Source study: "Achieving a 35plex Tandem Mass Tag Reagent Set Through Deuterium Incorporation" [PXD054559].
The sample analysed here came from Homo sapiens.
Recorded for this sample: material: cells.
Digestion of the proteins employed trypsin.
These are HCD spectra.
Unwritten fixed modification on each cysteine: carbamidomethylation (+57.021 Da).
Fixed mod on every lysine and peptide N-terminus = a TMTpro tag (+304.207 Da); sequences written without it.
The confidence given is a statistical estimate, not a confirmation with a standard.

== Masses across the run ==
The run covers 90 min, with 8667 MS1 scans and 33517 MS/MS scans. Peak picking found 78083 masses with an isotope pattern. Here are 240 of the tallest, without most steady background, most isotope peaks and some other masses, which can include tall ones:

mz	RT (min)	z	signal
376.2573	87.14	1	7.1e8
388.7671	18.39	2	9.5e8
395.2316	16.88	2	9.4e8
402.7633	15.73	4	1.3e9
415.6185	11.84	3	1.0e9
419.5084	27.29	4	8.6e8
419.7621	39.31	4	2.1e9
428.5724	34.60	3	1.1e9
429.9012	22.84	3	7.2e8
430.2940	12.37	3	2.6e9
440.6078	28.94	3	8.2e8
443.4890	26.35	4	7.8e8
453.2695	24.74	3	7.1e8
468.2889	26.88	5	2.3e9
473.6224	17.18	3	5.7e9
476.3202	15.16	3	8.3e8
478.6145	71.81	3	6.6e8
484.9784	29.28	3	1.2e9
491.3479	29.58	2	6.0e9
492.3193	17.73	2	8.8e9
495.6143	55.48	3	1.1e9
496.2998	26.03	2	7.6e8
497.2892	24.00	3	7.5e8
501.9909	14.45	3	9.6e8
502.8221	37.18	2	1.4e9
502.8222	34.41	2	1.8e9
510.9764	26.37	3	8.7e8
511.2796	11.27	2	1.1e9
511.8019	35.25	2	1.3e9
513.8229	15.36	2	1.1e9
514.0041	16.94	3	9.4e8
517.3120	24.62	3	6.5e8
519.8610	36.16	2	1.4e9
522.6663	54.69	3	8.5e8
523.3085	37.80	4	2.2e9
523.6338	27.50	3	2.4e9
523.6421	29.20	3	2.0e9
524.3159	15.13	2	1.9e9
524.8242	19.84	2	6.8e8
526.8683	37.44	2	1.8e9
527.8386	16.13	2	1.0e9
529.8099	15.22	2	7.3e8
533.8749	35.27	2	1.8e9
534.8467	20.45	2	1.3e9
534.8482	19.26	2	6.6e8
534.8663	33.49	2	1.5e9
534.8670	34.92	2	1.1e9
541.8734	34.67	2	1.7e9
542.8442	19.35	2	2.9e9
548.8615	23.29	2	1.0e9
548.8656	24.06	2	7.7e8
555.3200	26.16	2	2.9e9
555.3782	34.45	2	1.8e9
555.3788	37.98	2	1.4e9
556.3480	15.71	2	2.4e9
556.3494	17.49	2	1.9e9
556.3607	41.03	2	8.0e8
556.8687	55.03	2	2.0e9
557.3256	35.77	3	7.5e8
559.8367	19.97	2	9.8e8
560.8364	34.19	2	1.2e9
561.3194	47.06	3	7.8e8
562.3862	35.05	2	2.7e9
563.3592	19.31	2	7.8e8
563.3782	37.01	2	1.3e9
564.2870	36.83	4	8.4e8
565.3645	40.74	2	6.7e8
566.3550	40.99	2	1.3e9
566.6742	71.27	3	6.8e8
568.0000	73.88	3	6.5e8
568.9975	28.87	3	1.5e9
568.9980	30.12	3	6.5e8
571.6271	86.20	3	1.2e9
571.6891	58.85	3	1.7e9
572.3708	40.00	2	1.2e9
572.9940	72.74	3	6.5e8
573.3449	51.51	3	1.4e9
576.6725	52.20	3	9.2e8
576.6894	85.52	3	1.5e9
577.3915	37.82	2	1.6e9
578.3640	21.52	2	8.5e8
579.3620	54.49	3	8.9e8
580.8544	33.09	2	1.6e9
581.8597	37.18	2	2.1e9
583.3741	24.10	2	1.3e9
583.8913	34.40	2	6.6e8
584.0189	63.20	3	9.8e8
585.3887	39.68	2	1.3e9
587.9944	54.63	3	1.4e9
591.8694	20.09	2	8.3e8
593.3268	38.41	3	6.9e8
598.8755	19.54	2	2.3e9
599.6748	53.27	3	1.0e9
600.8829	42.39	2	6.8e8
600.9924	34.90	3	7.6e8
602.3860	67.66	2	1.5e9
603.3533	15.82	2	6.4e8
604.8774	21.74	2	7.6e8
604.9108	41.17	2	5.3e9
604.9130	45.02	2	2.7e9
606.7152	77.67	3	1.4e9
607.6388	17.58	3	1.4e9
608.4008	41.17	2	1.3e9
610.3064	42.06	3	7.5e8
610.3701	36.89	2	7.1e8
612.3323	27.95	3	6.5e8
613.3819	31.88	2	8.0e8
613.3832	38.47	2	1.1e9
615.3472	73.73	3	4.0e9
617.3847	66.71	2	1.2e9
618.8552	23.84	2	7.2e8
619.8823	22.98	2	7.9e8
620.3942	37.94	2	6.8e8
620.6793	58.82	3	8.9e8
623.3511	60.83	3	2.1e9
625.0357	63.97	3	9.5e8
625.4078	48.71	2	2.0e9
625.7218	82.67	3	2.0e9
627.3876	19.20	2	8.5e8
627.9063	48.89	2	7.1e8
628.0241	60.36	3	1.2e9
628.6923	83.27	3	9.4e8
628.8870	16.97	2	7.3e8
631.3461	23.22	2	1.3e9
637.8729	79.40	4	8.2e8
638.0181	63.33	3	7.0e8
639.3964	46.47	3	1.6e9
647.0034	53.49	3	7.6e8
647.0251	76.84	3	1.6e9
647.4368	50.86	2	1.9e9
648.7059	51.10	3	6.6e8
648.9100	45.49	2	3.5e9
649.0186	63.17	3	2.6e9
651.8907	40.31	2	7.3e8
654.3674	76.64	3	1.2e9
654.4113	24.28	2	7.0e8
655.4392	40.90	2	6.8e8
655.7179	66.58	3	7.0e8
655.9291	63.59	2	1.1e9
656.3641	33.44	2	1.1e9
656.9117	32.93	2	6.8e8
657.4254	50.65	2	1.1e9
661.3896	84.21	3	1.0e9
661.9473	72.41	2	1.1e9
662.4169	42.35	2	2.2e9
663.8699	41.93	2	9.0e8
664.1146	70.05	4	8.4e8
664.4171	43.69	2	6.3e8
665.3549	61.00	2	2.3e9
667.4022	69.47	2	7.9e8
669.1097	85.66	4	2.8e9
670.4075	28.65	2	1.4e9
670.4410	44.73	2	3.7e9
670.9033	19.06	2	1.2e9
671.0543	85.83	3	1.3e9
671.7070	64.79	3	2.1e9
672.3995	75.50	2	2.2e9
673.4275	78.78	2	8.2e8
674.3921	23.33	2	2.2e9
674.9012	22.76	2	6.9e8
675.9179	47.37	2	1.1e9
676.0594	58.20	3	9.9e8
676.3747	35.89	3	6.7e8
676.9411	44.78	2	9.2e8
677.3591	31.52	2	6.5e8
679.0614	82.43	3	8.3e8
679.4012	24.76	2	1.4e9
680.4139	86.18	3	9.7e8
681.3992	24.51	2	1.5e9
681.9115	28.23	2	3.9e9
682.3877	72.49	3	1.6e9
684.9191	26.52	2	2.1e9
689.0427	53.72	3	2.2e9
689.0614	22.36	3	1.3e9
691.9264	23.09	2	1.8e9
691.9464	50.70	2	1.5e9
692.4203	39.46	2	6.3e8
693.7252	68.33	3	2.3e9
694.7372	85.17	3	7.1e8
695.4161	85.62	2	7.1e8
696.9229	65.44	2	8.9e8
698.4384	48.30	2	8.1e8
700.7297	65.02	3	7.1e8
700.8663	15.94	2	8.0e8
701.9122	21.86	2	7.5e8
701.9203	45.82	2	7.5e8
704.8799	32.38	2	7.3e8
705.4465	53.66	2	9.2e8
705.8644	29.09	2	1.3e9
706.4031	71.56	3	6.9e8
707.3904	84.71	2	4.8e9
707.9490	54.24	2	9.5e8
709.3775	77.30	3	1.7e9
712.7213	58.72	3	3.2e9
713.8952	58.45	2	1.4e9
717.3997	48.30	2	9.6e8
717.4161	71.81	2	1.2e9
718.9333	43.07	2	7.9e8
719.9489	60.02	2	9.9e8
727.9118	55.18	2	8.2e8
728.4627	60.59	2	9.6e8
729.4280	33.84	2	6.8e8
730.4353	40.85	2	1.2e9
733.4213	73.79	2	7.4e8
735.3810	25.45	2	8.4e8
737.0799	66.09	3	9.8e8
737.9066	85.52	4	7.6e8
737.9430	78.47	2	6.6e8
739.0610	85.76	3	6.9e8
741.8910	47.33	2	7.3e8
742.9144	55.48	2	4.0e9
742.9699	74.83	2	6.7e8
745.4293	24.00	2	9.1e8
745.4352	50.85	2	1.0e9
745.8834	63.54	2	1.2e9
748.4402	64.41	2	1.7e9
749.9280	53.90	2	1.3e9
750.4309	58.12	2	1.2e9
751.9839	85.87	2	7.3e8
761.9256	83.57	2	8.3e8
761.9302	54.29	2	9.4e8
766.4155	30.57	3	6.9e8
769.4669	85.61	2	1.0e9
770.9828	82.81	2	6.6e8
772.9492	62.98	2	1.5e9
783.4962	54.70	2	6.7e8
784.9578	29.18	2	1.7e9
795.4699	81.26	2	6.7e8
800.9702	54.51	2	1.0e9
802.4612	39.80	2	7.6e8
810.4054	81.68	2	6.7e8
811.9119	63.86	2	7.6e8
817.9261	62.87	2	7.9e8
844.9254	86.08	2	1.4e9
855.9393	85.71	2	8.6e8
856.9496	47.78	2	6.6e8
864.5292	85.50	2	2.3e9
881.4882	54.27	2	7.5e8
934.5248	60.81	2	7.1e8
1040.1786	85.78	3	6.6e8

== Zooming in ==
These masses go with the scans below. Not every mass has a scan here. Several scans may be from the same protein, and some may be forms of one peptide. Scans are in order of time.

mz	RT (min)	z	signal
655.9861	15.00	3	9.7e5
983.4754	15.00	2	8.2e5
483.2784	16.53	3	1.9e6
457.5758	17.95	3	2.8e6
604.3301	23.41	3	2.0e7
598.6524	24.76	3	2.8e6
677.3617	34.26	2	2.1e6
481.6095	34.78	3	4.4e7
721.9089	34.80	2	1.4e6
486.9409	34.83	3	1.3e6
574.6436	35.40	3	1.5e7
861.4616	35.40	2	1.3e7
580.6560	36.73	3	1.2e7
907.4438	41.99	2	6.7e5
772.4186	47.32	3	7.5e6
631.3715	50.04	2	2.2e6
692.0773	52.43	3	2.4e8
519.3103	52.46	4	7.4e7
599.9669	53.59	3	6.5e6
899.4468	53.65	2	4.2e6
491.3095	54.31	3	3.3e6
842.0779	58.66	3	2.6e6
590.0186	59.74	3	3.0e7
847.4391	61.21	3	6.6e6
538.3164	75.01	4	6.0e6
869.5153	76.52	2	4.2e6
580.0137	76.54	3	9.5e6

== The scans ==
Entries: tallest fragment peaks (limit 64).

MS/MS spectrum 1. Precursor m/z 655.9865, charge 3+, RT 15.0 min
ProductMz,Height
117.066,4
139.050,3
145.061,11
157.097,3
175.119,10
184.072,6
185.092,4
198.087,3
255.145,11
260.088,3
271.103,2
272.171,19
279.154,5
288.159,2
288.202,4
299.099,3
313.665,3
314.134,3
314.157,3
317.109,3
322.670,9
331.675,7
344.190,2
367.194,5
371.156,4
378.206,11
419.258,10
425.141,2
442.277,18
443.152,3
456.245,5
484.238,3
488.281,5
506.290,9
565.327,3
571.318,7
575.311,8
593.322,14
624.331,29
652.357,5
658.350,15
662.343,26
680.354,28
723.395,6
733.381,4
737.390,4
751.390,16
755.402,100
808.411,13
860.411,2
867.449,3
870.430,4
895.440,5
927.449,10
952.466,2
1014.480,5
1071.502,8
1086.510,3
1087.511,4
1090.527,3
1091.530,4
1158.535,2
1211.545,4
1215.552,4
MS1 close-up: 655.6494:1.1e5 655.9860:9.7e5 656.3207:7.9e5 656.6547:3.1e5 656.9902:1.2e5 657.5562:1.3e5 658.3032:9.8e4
Top candidate: NSSSAGSGSGDPSEGLPR (confidence 99%)
Fragment ions:
| m/z | ion |
|---|---|
| 175.12 | y(1) |
| 272.17 | y(2) |
| 442.28 | y(4) |
| 571.32 | y(5) |
| 658.35 | y(6) |
| 755.40 | y(7) |
| 378.21 | y(7)²⁺ |
| 870.43 | y(8) |
| 927.45 | y(9) |
| 1014.48 | y(10) |
| 1071.50 | y(11) |
| 1158.54 | y(12) |
| 1215.55 | y(13) |
| 419.26 | b(1) |
| 506.29 | b(2) |
| 593.32 | b(3) |
| 680.35 | b(4) |
| 751.39 | b(5) |
| 808.41 | b(6) |
| 895.44 | b(7) |
| 952.47 | b(8) |
| 1211.55 | b(11) |
| 255.15 | y(2)-NH3 |
| 737.39 | y(7)-H2O |
| 488.28 | b(2)-H2O |
| 575.31 | b(3)-H2O |
| 662.34 | b(4)-H2O |
| 733.38 | b(5)-H2O |
| 565.33 | a(3) |
| 652.36 | a(4) |
| 723.40 | a(5) |
| 867.45 | a(7) |
| 117.07 | int. GS-CO |
| 145.06 | int. GS |
| 157.10 | int. PS-CO |
| 185.09 | int. PS |
| 260.09 | int. SGD |
| 314.13 | int. PSE |
| 317.11 | int. GSGD |
| 371.16 | int. PSEG |
| 484.24 | int. PSEGL |

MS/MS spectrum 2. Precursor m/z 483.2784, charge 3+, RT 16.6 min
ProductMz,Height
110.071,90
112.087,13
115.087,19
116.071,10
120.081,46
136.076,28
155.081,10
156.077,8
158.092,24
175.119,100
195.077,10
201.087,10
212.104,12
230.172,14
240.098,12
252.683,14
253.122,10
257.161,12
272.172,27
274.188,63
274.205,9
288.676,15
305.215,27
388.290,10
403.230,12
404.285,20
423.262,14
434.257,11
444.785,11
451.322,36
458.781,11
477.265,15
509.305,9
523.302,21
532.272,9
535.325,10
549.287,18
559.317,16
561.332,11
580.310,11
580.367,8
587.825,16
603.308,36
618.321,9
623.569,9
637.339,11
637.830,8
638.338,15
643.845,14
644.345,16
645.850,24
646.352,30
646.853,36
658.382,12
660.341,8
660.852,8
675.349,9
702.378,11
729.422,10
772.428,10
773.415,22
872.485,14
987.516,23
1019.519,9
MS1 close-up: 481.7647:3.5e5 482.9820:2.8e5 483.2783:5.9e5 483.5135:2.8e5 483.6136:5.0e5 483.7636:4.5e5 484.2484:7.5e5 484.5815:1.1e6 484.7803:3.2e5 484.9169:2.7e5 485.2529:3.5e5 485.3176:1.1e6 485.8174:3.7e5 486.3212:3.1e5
Top candidate: RDVAVAEEVR (confidence 99%)
Fragment ions:
| m/z | ion |
|---|---|
| 175.12 | y(1) |
| 274.19 | y(2) |
| 403.23 | y(3) |
| 532.27 | y(4) |
| 603.31 | y(5) |
| 702.38 | y(6) |
| 773.42 | y(7) |
| 872.49 | y(8) |
| 987.52 | y(9) |
| 288.68 | b(2)²⁺ |
| 423.26 | b(5)²⁺ |
| 458.78 | b(6)²⁺ |
| 523.30 | b(7)²⁺ |
| 587.83 | b(8)²⁺ |
| 158.09 | y(1)-NH3 |
| 257.16 | y(2)-NH3 |
| 559.32 | b(2)-NH3 |
| 658.38 | b(3)-NH3 |
| 729.42 | b(4)-NH3 |
| 112.09 | imm(R-NH3) |
| 305.22 | tag ion |

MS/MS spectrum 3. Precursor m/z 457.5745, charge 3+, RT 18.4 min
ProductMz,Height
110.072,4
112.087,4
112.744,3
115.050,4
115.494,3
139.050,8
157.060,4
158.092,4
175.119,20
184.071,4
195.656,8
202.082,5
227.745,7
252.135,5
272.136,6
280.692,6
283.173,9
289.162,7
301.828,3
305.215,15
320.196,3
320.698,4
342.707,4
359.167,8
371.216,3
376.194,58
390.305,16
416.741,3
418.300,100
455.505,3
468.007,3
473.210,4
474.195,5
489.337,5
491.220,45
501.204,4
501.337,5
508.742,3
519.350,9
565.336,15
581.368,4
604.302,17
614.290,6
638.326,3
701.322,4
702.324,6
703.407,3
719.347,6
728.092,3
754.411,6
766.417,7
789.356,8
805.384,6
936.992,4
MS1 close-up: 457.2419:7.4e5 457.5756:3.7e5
Top candidate: LM(ox)SNLDSNR as its M+1 isotope (confidence 99%)
Fragment ions:
| m/z | ion |
|---|---|
| 175.12 | y(1) |
| 289.16 | y(2) |
| 376.19 | y(3) |
| 491.22 | y(4) |
| 604.30 | y(5) |
| 805.38 | y(7) |
| 418.30 | b(1) |
| 565.34 | b(2) |
| 766.42 | b(4) |
| 158.09 | y(1)-NH3 |
| 272.14 | y(2)-NH3 |
| 359.17 | y(3)-NH3 |
| 473.21 | y(4)-H2O |
| 474.20 | y(4)-NH3 |
| 701.32 | y(6)-NH3 |
| 501.34 | b(2)-CH4SO |
| 390.31 | a(1) |
| 184.07 | int. SN-H2O |
| 202.08 | int. SN |
| 112.09 | imm(R-NH3) |
| 305.22 | tag ion |
| 702.32 | y(6)-NH3 iso1 |

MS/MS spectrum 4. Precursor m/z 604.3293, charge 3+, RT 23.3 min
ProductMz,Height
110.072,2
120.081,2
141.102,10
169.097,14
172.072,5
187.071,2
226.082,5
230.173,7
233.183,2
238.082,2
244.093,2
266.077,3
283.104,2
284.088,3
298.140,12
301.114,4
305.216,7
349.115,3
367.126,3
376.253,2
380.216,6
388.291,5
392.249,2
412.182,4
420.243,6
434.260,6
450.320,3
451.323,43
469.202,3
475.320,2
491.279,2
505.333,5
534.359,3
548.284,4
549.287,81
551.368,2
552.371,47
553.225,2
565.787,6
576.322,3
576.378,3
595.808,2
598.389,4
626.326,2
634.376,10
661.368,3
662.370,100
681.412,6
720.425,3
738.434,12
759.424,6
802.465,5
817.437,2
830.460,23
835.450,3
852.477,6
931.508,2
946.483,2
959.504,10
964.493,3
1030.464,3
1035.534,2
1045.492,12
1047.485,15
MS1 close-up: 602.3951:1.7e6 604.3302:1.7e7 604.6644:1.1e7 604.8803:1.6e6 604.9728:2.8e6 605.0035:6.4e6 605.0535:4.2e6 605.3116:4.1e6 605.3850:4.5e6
Top candidate: EDLPAENGETK (confidence 99%)
Fragment ions:
| m/z | ion |
|---|---|
| 451.32 | y(1) |
| 552.37 | y(2) |
| 681.41 | y(3) |
| 738.43 | y(4) |
| 852.48 | y(5) |
| 434.26 | b(1) |
| 549.29 | b(2) |
| 662.37 | b(3) |
| 759.42 | b(4) |
| 830.46 | b(5) |
| 959.50 | b(6) |
| 534.36 | y(2)-H2O |
| 720.43 | y(4)-H2O |
| 835.45 | y(5)-NH3 |
| 964.49 | y(6)-NH3 |
| 1035.53 | y(7)-NH3 |
| 634.38 | a(3) |
| 802.47 | a(5) |
| 931.51 | a(6) |
| 141.10 | int. PA-CO |
| 169.10 | int. PA |
| 172.07 | int. NG |
| 187.07 | int. GE |
| 226.08 | int. EN-H2O |
| 244.09 | int. EN |
| 283.10 | int. ENG-H2O |
| 298.14 | int. PAE |
| 301.11 | int. ENG |
| 412.18 | int. PAEN |
| 469.20 | int. PAENG |
| 305.22 | tag ion |

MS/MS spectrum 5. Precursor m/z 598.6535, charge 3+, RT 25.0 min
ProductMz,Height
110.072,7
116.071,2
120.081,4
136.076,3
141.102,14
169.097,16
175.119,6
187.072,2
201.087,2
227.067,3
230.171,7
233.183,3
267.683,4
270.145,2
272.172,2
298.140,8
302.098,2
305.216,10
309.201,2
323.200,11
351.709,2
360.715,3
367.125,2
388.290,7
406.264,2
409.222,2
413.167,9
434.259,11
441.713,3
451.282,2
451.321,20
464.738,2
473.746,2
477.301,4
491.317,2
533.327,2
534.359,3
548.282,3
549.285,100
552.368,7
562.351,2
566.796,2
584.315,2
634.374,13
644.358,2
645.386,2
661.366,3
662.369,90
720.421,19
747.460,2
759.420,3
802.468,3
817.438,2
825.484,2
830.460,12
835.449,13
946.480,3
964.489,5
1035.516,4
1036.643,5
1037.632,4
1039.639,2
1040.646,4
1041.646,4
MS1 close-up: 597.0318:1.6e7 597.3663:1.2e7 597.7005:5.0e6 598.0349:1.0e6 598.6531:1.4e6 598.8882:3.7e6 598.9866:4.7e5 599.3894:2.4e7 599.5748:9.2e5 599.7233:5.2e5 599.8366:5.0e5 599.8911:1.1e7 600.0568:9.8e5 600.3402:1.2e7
Against scan 4, the neutral mass is about 17.03 Da lighter. Recurring here: that scan's b(1), b(2), b(3), b(4), b(5), y(1) and y(2). Moved by the same mass: scan 4's y(5) to 835.45.
Top candidate: EDLPAEN(-nh3)GETK (confidence 70%)
Fragment ions:
| m/z | ion |
|---|---|
| 451.32 | y(1) |
| 552.37 | y(2) |
| 835.45 | y(5) |
| 964.49 | y(6) |
| 566.80 | y(8)²⁺ |
| 434.26 | b(1) |
| 549.29 | b(2) |
| 662.37 | b(3) |
| 759.42 | b(4) |
| 830.46 | b(5) |
| 534.36 | y(2)-H2O |
| 267.68 | y(2)-H2O²⁺ |
| 720.42 | y(4)-H2O |
| 360.72 | y(4)-H2O²⁺ |
| 817.44 | y(5)-H2O |
| 409.22 | y(5)-H2O²⁺ |
| 946.48 | y(6)-H2O |
| 473.75 | y(6)-H2O²⁺ |
| 644.36 | b(3)-H2O |
| 406.26 | a(1) |
| 634.37 | a(3) |
| 802.47 | a(5) |
| 141.10 | int. PA-CO |
| 169.10 | int. PA |
| 187.07 | int. GE |
| 201.09 | int. AE |
| 227.07 | int. EN(-nh3) |
| 298.14 | int. PAE |
| 305.22 | tag ion |

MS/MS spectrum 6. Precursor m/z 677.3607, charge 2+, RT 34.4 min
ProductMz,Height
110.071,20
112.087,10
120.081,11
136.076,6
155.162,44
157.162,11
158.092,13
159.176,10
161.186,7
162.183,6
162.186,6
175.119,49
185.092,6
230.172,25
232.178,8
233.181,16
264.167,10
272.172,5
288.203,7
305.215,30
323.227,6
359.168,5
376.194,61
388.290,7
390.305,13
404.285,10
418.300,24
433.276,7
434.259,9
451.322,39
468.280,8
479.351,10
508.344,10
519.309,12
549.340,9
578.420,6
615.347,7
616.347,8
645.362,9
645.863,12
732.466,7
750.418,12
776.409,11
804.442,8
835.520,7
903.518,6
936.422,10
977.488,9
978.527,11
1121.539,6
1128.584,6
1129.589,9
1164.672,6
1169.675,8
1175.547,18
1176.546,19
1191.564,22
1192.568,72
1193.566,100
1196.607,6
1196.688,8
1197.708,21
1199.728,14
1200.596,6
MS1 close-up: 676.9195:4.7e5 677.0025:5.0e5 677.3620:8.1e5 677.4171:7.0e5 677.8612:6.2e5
Top candidate: LMSNLDSNR (confidence 99%)
Fragment ions:
| m/z | ion |
|---|---|
| 175.12 | y(1) |
| 376.19 | y(3) |
| 936.42 | y(8) |
| 418.30 | b(1) |
| 549.34 | b(2) |
| 750.42 | b(4) |
| 978.53 | b(6) |
| 158.09 | y(1)-NH3 |
| 359.17 | y(3)-NH3 |
| 390.31 | a(1) |
| 112.09 | imm(R-NH3) |
| 305.22 | tag ion |

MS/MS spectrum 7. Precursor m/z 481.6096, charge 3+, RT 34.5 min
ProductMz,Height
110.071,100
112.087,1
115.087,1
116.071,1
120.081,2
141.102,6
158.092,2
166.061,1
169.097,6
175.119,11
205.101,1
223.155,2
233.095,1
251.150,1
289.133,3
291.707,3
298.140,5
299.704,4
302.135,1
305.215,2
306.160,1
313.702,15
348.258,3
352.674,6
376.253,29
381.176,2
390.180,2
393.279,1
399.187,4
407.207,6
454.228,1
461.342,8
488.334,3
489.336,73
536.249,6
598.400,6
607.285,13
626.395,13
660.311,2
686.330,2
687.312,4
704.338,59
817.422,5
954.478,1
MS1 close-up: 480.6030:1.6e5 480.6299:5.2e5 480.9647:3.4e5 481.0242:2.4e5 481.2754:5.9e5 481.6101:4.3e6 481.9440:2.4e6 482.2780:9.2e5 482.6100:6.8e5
Top candidate: AIHLPAETMR (confidence 99%)
Fragment ions:
| m/z | ion |
|---|---|
| 175.12 | y(1) |
| 306.16 | y(2) |
| 407.21 | y(3) |
| 536.25 | y(4) |
| 607.29 | y(5) |
| 704.34 | y(6) |
| 352.67 | y(6)²⁺ |
| 817.42 | y(7) |
| 954.48 | y(8) |
| 376.25 | b(1) |
| 489.34 | b(2) |
| 626.40 | b(3) |
| 313.70 | b(3)²⁺ |
| 158.09 | y(1)-NH3 |
| 289.13 | y(2)-NH3 |
| 390.18 | y(3)-NH3 |
| 686.33 | y(6)-H2O |
| 687.31 | y(6)-NH3 |
| 348.26 | a(1) |
| 461.34 | a(2) |
| 598.40 | a(3) |
| 141.10 | int. PA-CO |
| 169.10 | int. PA |
| 205.10 | int. TM-CO |
| 223.16 | int. IH-CO |
| 233.10 | int. TM |
| 251.15 | int. IH |
| 298.14 | int. PAE |
| 302.14 | int. AET |
| 399.19 | int. PAET |
| 110.07 | imm(H) |
| 112.09 | imm(R-NH3) |
| 305.22 | tag ion |

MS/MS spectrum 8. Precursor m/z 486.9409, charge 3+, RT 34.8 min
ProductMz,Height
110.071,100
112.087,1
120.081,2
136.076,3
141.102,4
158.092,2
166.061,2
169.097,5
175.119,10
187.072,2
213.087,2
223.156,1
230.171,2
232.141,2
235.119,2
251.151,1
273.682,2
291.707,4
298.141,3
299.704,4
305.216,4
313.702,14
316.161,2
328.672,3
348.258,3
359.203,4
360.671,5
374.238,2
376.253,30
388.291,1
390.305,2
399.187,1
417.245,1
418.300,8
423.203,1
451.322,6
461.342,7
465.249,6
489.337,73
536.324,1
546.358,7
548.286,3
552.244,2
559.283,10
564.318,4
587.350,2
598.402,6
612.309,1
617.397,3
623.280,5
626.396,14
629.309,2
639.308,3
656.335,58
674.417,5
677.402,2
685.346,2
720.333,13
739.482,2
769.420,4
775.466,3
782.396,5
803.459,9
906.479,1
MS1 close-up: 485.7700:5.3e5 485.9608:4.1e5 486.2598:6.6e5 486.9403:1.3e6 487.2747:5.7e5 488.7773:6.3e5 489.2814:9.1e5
Compared with scan 7, the neutral mass is about 15.99 Da heavier. The peaks in common include scan 7's b(1), b(2), b(3), b(3)²⁺ and y(1). Shifted by that mass, divided by the ion's charge: scan 7's y(3) to 423.20, y(4) to 552.24, y(5) to 623.28, y(6) to 720.33, y(6)²⁺ to 360.67.
Top candidate: AIHLPAETM(ox)R (confidence 99%)
Fragment ions:
| m/z | ion |
|---|---|
| 175.12 | y(1) |
| 423.20 | y(3) |
| 552.24 | y(4) |
| 623.28 | y(5) |
| 720.33 | y(6) |
| 360.67 | y(6)²⁺ |
| 376.25 | b(1) |
| 489.34 | b(2) |
| 626.40 | b(3) |
| 313.70 | b(3)²⁺ |
| 739.48 | b(4) |
| 158.09 | y(1)-NH3 |
| 359.20 | y(3)-CH4SO |
| 559.28 | y(5)-CH4SO |
| 656.34 | y(6)-CH4SO |
| 328.67 | y(6)-CH4SO²⁺ |
| 769.42 | y(7)-CH4SO |
| 906.48 | y(8)-CH4SO |
| 348.26 | a(1) |
| 461.34 | a(2) |
| 598.40 | a(3) |
| 141.10 | int. PA-CO |
| 169.10 | int. PA |
| 223.16 | int. IH-CO |
| 251.15 | int. IH |
| 298.14 | int. PAE |
| 399.19 | int. PAET |
| 110.07 | imm(H) |
| 112.09 | imm(R-NH3) |
| 305.22 | tag ion |

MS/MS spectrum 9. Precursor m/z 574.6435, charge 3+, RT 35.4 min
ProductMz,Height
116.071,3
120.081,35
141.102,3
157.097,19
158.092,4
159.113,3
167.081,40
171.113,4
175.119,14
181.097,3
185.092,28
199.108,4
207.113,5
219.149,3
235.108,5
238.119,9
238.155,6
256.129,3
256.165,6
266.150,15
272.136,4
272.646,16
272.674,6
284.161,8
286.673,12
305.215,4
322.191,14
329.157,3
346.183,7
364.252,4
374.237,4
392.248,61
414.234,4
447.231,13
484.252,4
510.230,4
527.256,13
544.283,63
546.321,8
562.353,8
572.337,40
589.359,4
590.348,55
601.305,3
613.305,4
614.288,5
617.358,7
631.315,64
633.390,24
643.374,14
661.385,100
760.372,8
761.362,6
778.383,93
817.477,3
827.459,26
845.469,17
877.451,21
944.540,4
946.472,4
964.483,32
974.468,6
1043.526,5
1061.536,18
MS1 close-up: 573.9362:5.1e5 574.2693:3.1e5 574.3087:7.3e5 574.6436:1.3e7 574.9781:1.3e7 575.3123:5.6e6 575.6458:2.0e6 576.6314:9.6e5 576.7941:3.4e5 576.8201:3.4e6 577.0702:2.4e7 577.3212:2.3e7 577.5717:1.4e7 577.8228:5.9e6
Top candidate: SPTAPSVFSPTGNR (confidence 99%)
Fragment ions:
| m/z | ion |
|---|---|
| 175.12 | y(1) |
| 346.18 | y(3) |
| 447.23 | y(4) |
| 544.28 | y(5) |
| 272.65 | y(5)²⁺ |
| 631.32 | y(6) |
| 778.38 | y(7) |
| 877.45 | y(8) |
| 964.48 | y(9) |
| 1061.54 | y(10) |
| 392.25 | b(1) |
| 590.35 | b(3) |
| 661.39 | b(4) |
| 845.47 | b(6) |
| 944.54 | b(7) |
| 158.09 | y(1)-NH3 |
| 272.14 | y(2)-NH3 |
| 329.16 | y(3)-NH3 |
| 527.26 | y(5)-NH3 |
| 613.31 | y(6)-H2O |
| 614.29 | y(6)-NH3 |
| 760.37 | y(7)-H2O |
| 761.36 | y(7)-NH3 |
| 946.47 | y(9)-H2O |
| 1043.53 | y(10)-H2O |
| 572.34 | b(3)-H2O |
| 643.37 | b(4)-H2O |
| 827.46 | b(6)-H2O |
| 364.25 | a(1) |
| 562.35 | a(3) |
| 633.39 | a(4) |
| 817.48 | a(6) |
| 157.10 | int. PS-CO |
| 167.08 | int. PS-H2O |
| 171.11 | int. PT-CO |
| 181.10 | int. PT-H2O |
| 185.09 | int. PS |
| 199.11 | int. PT |
| 207.11 | int. FS-CO |
| 235.11 | int. FS |
| 238.12 | int. APS-H2O |
| 256.13 | int. APS |
| 266.15 | int. PSV-H2O |
| 284.16 | int. PSV |
| 120.08 | imm(F) |
| 305.22 | tag ion |

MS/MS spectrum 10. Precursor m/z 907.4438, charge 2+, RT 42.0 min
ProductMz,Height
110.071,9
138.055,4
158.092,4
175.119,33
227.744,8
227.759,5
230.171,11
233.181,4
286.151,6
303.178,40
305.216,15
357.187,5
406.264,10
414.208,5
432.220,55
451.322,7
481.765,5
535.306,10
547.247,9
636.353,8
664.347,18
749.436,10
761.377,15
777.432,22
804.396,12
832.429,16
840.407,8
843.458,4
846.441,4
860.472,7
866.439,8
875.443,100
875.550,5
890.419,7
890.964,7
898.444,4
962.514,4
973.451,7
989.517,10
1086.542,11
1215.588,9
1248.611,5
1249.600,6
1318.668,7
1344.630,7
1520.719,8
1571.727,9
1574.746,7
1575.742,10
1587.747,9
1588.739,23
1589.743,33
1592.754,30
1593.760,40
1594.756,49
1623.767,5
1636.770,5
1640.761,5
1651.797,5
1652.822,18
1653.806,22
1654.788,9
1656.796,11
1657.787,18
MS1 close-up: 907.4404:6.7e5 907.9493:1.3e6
Top candidate: TEELM(ox)ELTDEQR (confidence 99%)
Fragment ions:
| m/z | ion |
|---|---|
| 175.12 | y(1) |
| 303.18 | y(2) |
| 432.22 | y(3) |
| 547.25 | y(4) |
| 761.38 | y(6) |
| 890.42 | y(7) |
| 406.26 | b(1) |
| 535.31 | b(2) |
| 664.35 | b(3) |
| 777.43 | b(4) |
| 158.09 | y(1)-NH3 |
| 286.15 | y(2)-NH3 |
| 414.21 | y(3)-H2O |
| 1086.54 | y(9)-CH4SO |
| 1215.59 | y(10)-CH4SO |
| 1344.63 | y(11)-CH4SO |
| 860.47 | b(5)-CH4SO |
| 989.52 | b(6)-CH4SO |
| 1318.67 | b(9)-CH4SO |
| 636.35 | a(3) |
| 749.44 | a(4) |
| 875.44 | prec-CH4SO²⁺ |
| 898.44 | prec-H2O²⁺ |
| 305.22 | tag ion |

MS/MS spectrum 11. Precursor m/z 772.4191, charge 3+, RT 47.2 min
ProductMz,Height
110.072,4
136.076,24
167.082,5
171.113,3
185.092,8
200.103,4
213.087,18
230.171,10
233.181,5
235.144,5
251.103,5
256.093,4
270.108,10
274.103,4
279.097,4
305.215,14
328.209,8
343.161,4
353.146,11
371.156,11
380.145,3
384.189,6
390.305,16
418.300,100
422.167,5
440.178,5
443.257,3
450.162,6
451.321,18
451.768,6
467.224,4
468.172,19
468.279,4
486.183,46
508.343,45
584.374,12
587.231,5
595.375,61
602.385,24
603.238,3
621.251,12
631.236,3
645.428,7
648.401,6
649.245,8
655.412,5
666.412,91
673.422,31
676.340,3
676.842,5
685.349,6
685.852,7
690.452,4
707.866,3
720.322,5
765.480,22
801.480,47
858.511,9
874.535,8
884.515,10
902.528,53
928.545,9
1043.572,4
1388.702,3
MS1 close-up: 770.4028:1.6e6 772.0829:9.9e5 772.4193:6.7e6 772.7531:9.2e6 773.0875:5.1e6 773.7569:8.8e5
Top candidate: no confident match

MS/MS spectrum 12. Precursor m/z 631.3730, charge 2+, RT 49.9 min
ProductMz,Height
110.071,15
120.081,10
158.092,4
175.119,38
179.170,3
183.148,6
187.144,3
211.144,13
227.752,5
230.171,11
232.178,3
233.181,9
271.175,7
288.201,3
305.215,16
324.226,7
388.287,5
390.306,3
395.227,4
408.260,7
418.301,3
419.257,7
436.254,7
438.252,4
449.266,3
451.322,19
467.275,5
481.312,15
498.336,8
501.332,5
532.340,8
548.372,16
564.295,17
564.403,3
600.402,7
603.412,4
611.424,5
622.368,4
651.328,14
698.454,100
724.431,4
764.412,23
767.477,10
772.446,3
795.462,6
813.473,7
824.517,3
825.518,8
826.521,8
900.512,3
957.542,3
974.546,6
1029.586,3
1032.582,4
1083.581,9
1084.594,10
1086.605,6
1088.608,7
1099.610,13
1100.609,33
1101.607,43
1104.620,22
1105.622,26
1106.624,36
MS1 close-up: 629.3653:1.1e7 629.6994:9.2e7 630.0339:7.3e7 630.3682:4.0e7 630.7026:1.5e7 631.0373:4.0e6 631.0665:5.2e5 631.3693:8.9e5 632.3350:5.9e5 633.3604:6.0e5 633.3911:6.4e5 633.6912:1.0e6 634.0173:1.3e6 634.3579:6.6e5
Top candidate: GSN(deam)SLPLLR (confidence 99%)
Fragment ions:
| m/z | ion |
|---|---|
| 175.12 | y(1) |
| 288.20 | y(2) |
| 498.34 | y(4) |
| 611.42 | y(5) |
| 698.45 | y(6) |
| 813.47 | y(7) |
| 900.51 | y(8) |
| 449.27 | b(2) |
| 564.30 | b(3) |
| 651.33 | b(4) |
| 764.41 | b(5) |
| 974.55 | b(7) |
| 158.09 | y(1)-NH3 |
| 271.18 | y(2)-NH3 |
| 481.31 | y(4)-NH3 |
| 795.46 | y(7)-H2O |
| 622.37 | prec-H2O²⁺ |
| 324.23 | int. LPL |
| 305.22 | tag ion |

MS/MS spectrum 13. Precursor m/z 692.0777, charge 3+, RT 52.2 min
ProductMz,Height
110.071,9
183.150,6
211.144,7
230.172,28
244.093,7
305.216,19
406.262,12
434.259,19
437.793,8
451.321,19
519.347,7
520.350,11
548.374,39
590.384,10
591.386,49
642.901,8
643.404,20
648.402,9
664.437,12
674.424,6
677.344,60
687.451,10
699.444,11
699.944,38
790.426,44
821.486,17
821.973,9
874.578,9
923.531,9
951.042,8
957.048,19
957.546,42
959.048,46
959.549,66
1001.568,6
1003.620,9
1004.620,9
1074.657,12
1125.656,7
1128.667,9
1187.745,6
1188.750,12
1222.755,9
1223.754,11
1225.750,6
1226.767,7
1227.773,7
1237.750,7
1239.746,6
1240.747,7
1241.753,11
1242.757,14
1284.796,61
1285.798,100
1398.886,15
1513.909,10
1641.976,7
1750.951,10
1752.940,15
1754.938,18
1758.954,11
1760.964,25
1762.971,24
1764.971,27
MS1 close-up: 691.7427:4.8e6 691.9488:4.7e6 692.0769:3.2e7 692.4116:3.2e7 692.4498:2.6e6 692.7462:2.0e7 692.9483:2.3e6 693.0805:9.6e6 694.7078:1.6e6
Top candidate: EQDLPLAEAVRPK (confidence 99%)
Fragment ions:
| m/z | ion |
|---|---|
| 451.32 | y(1) |
| 548.37 | y(2) |
| 874.58 | y(5) |
| 437.79 | y(5)²⁺ |
| 1003.62 | y(6) |
| 1074.66 | y(7) |
| 1187.75 | y(8) |
| 1284.80 | y(9) |
| 642.90 | y(9)²⁺ |
| 699.44 | y(10)²⁺ |
| 434.26 | b(1) |
| 677.34 | b(3) |
| 790.43 | b(4) |
| 687.45 | y(3)-NH3 |
| 406.26 | a(1) |
| 305.22 | tag ion |
| 1004.62 | y(6) iso1 |

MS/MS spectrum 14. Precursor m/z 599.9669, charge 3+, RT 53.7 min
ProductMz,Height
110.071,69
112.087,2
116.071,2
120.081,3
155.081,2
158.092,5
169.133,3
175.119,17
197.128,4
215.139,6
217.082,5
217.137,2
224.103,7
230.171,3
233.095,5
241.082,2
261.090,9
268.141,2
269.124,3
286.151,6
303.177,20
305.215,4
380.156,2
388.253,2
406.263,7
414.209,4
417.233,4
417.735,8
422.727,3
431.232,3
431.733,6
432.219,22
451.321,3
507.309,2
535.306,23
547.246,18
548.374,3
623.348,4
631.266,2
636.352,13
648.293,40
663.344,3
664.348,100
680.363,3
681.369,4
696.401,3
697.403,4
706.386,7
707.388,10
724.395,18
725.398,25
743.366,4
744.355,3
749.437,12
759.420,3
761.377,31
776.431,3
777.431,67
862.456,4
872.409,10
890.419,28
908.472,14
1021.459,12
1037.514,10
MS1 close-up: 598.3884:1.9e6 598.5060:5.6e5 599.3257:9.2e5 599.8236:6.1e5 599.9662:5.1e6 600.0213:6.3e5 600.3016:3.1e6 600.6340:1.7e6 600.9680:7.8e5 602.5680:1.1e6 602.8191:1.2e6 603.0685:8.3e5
Compared with scan 10, this peptide measures about 15.99 Da lighter. The peaks in common include scan 10's b(3), b(4), y(1), y(2), y(3), y(4), y(6) and y(7).
Top candidate: TEELMELTDEQR (confidence 99%)
Fragment ions:
| m/z | ion |
|---|---|
| 175.12 | y(1) |
| 303.18 | y(2) |
| 432.22 | y(3) |
| 547.25 | y(4) |
| 648.29 | y(5) |
| 761.38 | y(6) |
| 890.42 | y(7) |
| 1021.46 | y(8) |
| 406.26 | b(1) |
| 535.31 | b(2) |
| 664.35 | b(3) |
| 777.43 | b(4) |
| 908.47 | b(5) |
| 1037.51 | b(6) |
| 158.09 | y(1)-NH3 |
| 286.15 | y(2)-NH3 |
| 414.21 | y(3)-H2O |
| 631.27 | y(5)-NH3 |
| 743.37 | y(6)-H2O |
| 744.36 | y(6)-NH3 |
| 872.41 | y(7)-H2O |
| 759.42 | b(4)-H2O |
| 507.31 | a(2) |
| 636.35 | a(3) |
| 749.44 | a(4) |
| 197.13 | int. LT-H2O |
| 215.14 | int. LT |
| 217.08 | int. TD |
| 233.10 | int. ME-CO |
| 261.09 | int. ME |
| 112.09 | imm(R-NH3) |
| 305.22 | tag ion |

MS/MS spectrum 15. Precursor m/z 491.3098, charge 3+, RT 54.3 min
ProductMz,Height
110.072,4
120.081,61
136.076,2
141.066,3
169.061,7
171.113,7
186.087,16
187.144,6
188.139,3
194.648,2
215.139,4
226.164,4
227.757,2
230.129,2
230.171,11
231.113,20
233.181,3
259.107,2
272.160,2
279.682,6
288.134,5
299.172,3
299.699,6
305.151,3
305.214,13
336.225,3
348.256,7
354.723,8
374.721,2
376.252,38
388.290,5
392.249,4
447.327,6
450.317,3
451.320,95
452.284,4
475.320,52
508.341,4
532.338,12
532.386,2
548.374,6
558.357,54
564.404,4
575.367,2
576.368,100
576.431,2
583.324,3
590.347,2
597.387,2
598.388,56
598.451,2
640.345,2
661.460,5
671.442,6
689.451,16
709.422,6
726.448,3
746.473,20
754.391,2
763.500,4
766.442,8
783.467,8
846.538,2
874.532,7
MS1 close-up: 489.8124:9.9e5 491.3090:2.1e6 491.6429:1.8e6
Top candidate: AVTLGQFK (confidence 99%)
Fragment ions:
| m/z | ion |
|---|---|
| 451.32 | y(1) |
| 226.16 | y(1)²⁺ |
| 598.39 | y(2) |
| 299.70 | y(2)²⁺ |
| 726.45 | y(3) |
| 783.47 | y(4) |
| 376.25 | b(1) |
| 475.32 | b(2) |
| 576.37 | b(3) |
| 689.45 | b(4) |
| 746.47 | b(5) |
| 874.53 | b(6) |
| 709.42 | y(3)-NH3 |
| 766.44 | y(4)-NH3 |
| 558.36 | b(3)-H2O |
| 671.44 | b(4)-H2O |
| 348.26 | a(1) |
| 447.33 | a(2) |
| 548.37 | a(3) |
| 661.46 | a(4) |
| 846.54 | a(6) |
| 171.11 | int. LG |
| 186.09 | int. GQ |
| 187.14 | int. TL-CO |
| 215.14 | int. TL |
| 272.16 | int. TLG |
| 299.17 | int. LGQ |
| 120.08 | imm(F) |
| 305.21 | tag ion |

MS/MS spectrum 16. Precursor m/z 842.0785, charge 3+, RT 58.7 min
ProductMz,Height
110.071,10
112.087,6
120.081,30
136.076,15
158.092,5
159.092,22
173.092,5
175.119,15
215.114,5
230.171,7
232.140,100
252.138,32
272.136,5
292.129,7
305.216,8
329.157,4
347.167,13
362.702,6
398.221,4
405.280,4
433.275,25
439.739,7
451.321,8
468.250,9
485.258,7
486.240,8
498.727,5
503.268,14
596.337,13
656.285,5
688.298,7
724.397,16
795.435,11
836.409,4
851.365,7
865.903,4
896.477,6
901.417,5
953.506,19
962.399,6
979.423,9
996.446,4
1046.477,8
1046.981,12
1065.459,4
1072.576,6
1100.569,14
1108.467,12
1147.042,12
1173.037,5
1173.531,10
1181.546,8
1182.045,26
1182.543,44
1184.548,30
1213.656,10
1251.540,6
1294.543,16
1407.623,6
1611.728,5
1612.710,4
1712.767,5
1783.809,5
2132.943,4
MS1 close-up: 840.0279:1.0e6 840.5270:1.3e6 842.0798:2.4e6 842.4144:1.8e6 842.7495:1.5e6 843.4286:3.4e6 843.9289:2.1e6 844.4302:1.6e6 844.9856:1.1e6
Top candidate: QYQATGFLWEQYSDRDGR (confidence 99%)
Fragment ions:
| m/z | ion |
|---|---|
| 175.12 | y(1) |
| 232.14 | y(2) |
| 347.17 | y(3) |
| 503.27 | y(4) |
| 252.14 | y(4)²⁺ |
| 996.45 | y(8) |
| 498.73 | y(8)²⁺ |
| 656.29 | y(10)²⁺ |
| 1046.48 | y(17)²⁺ |
| 433.28 | b(1) |
| 596.34 | b(2) |
| 724.40 | b(3) |
| 795.44 | b(4) |
| 896.48 | b(5) |
| 953.51 | b(6) |
| 1100.57 | b(7) |
| 1213.66 | b(8) |
| 1147.04 | b(16)²⁺ |
| 158.09 | y(1)-NH3 |
| 215.11 | y(2)-NH3 |
| 329.16 | y(3)-H2O |
| 485.26 | y(4)-H2O |
| 486.24 | y(4)-NH3 |
| 688.30 | y(6)-NH3 |
| 851.37 | y(7)-NH3 |
| 979.42 | y(8)-NH3 |
| 1108.47 | y(9)-NH3 |
| 1294.54 | y(10)-NH3 |
| 1407.62 | y(11)-NH3 |
| 1611.73 | y(13)-NH3 |
| 1712.77 | y(14)-NH3 |
| 1783.81 | y(15)-NH3 |
| 405.28 | a(1) |
| 1072.58 | a(7) |
| 836.41 | prec-NH3³⁺ |
| 173.09 | int. AT |
| 272.14 | int. DR |
| 292.13 | int. YQ |
| 112.09 | imm(R-NH3) |
| 120.08 | imm(F) |
| 136.08 | imm(Y) |
| 159.09 | imm(W) |
| 305.22 | tag ion |
| 1046.98 | y(17)²⁺ iso1 |

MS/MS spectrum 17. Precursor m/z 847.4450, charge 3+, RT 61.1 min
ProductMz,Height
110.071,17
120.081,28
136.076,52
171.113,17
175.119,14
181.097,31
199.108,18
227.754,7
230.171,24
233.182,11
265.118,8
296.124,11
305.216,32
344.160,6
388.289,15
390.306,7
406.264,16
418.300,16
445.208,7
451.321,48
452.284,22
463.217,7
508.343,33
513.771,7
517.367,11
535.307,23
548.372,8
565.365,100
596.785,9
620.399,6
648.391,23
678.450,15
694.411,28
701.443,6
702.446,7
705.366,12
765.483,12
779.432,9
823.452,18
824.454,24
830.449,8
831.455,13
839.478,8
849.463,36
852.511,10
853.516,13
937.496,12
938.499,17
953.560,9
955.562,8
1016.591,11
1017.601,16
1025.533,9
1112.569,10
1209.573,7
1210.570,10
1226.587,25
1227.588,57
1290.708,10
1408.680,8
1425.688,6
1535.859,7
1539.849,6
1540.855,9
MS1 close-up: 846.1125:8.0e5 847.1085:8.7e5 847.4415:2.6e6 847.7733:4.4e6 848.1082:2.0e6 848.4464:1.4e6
Top candidate: FLEENSSDPTYTSSLGGK (confidence 90%)
Fragment ions:
| m/z | ion |
|---|---|
| 451.32 | y(1) |
| 508.34 | y(2) |
| 678.45 | y(4) |
| 765.48 | y(5) |
| 852.51 | y(6) |
| 953.56 | y(7) |
| 452.28 | b(1) |
| 565.37 | b(2) |
| 694.41 | b(3) |
| 823.45 | b(4) |
| 937.50 | b(5) |
| 1226.59 | b(8) |
| 463.22 | int. PTYT |
| 120.08 | imm(F) |
| 136.08 | imm(Y) |
| 305.22 | tag ion |

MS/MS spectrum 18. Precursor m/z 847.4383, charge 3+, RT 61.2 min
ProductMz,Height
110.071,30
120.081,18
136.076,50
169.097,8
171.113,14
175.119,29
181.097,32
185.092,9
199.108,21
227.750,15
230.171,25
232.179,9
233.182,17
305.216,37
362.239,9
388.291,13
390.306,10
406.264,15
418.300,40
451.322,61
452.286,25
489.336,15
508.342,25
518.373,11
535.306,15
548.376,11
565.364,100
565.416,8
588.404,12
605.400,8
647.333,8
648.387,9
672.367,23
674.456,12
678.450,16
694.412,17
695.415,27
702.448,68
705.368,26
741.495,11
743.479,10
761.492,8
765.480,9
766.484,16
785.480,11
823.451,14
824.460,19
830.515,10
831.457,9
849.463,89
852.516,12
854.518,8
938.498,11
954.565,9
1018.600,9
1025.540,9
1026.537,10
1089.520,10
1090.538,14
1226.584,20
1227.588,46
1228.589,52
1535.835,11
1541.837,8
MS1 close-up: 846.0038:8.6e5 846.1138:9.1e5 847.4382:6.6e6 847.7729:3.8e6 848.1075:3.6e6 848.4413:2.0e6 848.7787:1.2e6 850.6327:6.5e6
Same precursor as scan 17 and at about the same time. Shared peaks include scan 17's b(3), b(4), b(8), y(1), y(2), y(4), y(5) and y(6).
Top candidate: FLEENSSDPTYTSSLGGK (confidence 99%)
Fragment ions:
| m/z | ion |
|---|---|
| 451.32 | y(1) |
| 508.34 | y(2) |
| 678.45 | y(4) |
| 765.48 | y(5) |
| 852.52 | y(6) |
| 452.29 | b(1) |
| 565.36 | b(2) |
| 694.41 | b(3) |
| 823.45 | b(4) |
| 1226.58 | b(8) |
| 120.08 | imm(F) |
| 136.08 | imm(Y) |
| 305.22 | tag ion |

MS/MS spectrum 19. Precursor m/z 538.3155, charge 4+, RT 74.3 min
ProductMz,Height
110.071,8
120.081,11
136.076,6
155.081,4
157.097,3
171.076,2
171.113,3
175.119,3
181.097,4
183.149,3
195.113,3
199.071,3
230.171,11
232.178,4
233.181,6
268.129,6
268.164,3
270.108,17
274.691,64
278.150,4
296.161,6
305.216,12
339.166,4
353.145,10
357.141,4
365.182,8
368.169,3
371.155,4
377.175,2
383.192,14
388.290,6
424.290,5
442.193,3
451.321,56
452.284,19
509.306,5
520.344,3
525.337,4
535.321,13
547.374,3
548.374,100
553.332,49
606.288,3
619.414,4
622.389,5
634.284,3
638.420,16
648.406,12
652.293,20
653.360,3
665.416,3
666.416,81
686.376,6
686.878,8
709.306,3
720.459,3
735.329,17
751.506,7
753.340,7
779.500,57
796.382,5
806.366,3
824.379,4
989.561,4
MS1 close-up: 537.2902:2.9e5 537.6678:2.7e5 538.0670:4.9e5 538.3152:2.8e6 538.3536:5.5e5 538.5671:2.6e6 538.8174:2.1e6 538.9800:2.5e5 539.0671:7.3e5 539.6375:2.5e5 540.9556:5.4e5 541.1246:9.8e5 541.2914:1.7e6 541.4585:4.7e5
Top candidate: FTLLPPTSPGDTAPK (confidence 99%)
Fragment ions:
| m/z | ion |
|---|---|
| 451.32 | y(1) |
| 548.37 | y(2) |
| 274.69 | y(2)²⁺ |
| 619.41 | y(3) |
| 720.46 | y(4) |
| 989.56 | y(7) |
| 686.38 | y(11)²⁺ |
| 452.28 | b(1) |
| 553.33 | b(2) |
| 666.42 | b(3) |
| 779.50 | b(4) |
| 535.32 | b(2)-H2O |
| 648.41 | b(3)-H2O |
| 424.29 | a(1) |
| 525.34 | a(2) |
| 638.42 | a(3) |
| 751.51 | a(4) |
| 155.08 | int. PG |
| 195.11 | int. PP |
| 270.11 | int. PGD |
| 278.15 | int. PPT-H2O |
| 296.16 | int. PPT |
| 357.14 | int. SPGD |
| 371.16 | int. PGDT |
| 383.19 | int. PPTS |
| 442.19 | int. PGDTA |
| 120.08 | imm(F) |
| 305.22 | tag ion |
| 686.88 | y(11)²⁺ iso1 |

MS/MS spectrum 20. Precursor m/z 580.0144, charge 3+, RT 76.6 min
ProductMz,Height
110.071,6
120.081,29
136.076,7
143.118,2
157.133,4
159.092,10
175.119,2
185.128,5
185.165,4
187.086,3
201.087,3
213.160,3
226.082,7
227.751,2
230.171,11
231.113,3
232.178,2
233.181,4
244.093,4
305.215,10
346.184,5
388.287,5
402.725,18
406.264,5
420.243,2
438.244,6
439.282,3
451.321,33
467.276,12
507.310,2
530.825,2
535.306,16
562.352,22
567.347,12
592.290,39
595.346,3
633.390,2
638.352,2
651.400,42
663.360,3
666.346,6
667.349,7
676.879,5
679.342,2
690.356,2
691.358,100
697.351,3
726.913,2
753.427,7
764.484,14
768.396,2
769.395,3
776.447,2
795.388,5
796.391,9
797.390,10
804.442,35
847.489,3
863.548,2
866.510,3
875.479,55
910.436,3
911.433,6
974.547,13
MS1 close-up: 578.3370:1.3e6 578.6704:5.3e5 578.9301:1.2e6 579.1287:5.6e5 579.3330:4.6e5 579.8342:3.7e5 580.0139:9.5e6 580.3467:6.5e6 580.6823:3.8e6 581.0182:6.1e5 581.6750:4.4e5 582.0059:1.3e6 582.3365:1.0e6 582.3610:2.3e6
Top candidate: DGDVLAVIAEK (confidence 99%)
Fragment ions:
| m/z | ion |
|---|---|
| 451.32 | y(1) |
| 651.40 | y(3) |
| 764.48 | y(4) |
| 863.55 | y(5) |
| 420.24 | b(1) |
| 592.29 | b(3) |
| 691.36 | b(4) |
| 804.44 | b(5) |
| 875.48 | b(6) |
| 974.55 | b(7) |
| 562.35 | y(2)-H2O |
| 633.39 | y(3)-H2O |
| 663.36 | a(4) |
| 776.45 | a(5) |
| 847.49 | a(6) |
| 157.13 | int. LA-CO |
| 185.13 | int. LA |
| 185.17 | int. VL-CO |
| 201.09 | int. AE |
| 213.16 | int. VL |
| 305.22 | tag ion |

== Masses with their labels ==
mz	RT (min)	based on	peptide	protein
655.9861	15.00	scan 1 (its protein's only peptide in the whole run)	NSSSAGSGSGDPSEGLPR	DCAF11 (rests on one peptide)
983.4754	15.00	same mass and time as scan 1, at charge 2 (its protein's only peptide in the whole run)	NSSSAGSGSGDPSEGLPR	DCAF11 (rests on one peptide)
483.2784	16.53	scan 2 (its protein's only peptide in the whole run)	RDVAVAEEVR	FBLIM1 (rests on one peptide)
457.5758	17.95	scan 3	LM(ox)SNLDSNR as its M+1 isotope	S100A4
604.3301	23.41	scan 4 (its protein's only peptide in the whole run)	EDLPAENGETK	HMGN1 (rests on one peptide)
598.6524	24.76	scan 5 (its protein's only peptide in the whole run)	EDLPAEN(-nh3)GETK (uncertain)	HMGN1, if the peptide is right (rests on one peptide)
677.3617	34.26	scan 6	LMSNLDSNR	S100A4
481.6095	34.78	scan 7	AIHLPAETMR	USP47
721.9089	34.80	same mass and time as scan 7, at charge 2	AIHLPAETMR	USP47
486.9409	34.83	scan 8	AIHLPAETM(ox)R	USP47
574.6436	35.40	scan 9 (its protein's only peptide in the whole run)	SPTAPSVFSPTGNR	NELFA (rests on one peptide)
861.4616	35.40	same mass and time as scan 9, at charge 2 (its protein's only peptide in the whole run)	SPTAPSVFSPTGNR	NELFA (rests on one peptide)
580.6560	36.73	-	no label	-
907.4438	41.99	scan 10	TEELM(ox)ELTDEQR	USP47
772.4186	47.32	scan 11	no label	-
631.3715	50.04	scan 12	GSN(deam)SLPLLR	TMEM33
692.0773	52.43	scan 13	EQDLPLAEAVRPK	SYAP1
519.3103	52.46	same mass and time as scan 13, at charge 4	EQDLPLAEAVRPK	SYAP1
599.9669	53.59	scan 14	TEELMELTDEQR	USP47
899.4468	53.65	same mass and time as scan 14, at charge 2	TEELMELTDEQR	USP47
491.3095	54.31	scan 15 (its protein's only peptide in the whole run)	AVTLGQFK	AXIN1 (rests on one peptide)
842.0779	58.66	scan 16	QYQATGFLWEQYSDRDGR	MOGS
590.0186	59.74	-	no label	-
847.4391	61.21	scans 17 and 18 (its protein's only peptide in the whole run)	FLEENSSDPTYTSSLGGK	EPHB4 (rests on one peptide)
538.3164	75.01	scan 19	FTLLPPTSPGDTAPK	MOGS
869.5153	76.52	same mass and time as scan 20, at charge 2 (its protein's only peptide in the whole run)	DGDVLAVIAEK	WDR19 (rests on one peptide)
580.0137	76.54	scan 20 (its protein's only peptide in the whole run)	DGDVLAVIAEK	WDR19 (rests on one peptide)

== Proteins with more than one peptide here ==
- Scans 7, 8, 10 and 14: 2 peptides of Ubiquitin carboxyl-terminal hydrolase 47 (USP47, Q96K76). These scans cover residues 752-761 and 1321-1332 of its 1375 residues.
- Scans 16 and 19: 2 peptides of Mannosyl-oligosaccharide glucosidase (MOGS, Q13724). These scans cover residues 242-256 and 798-815 of its 837 residues.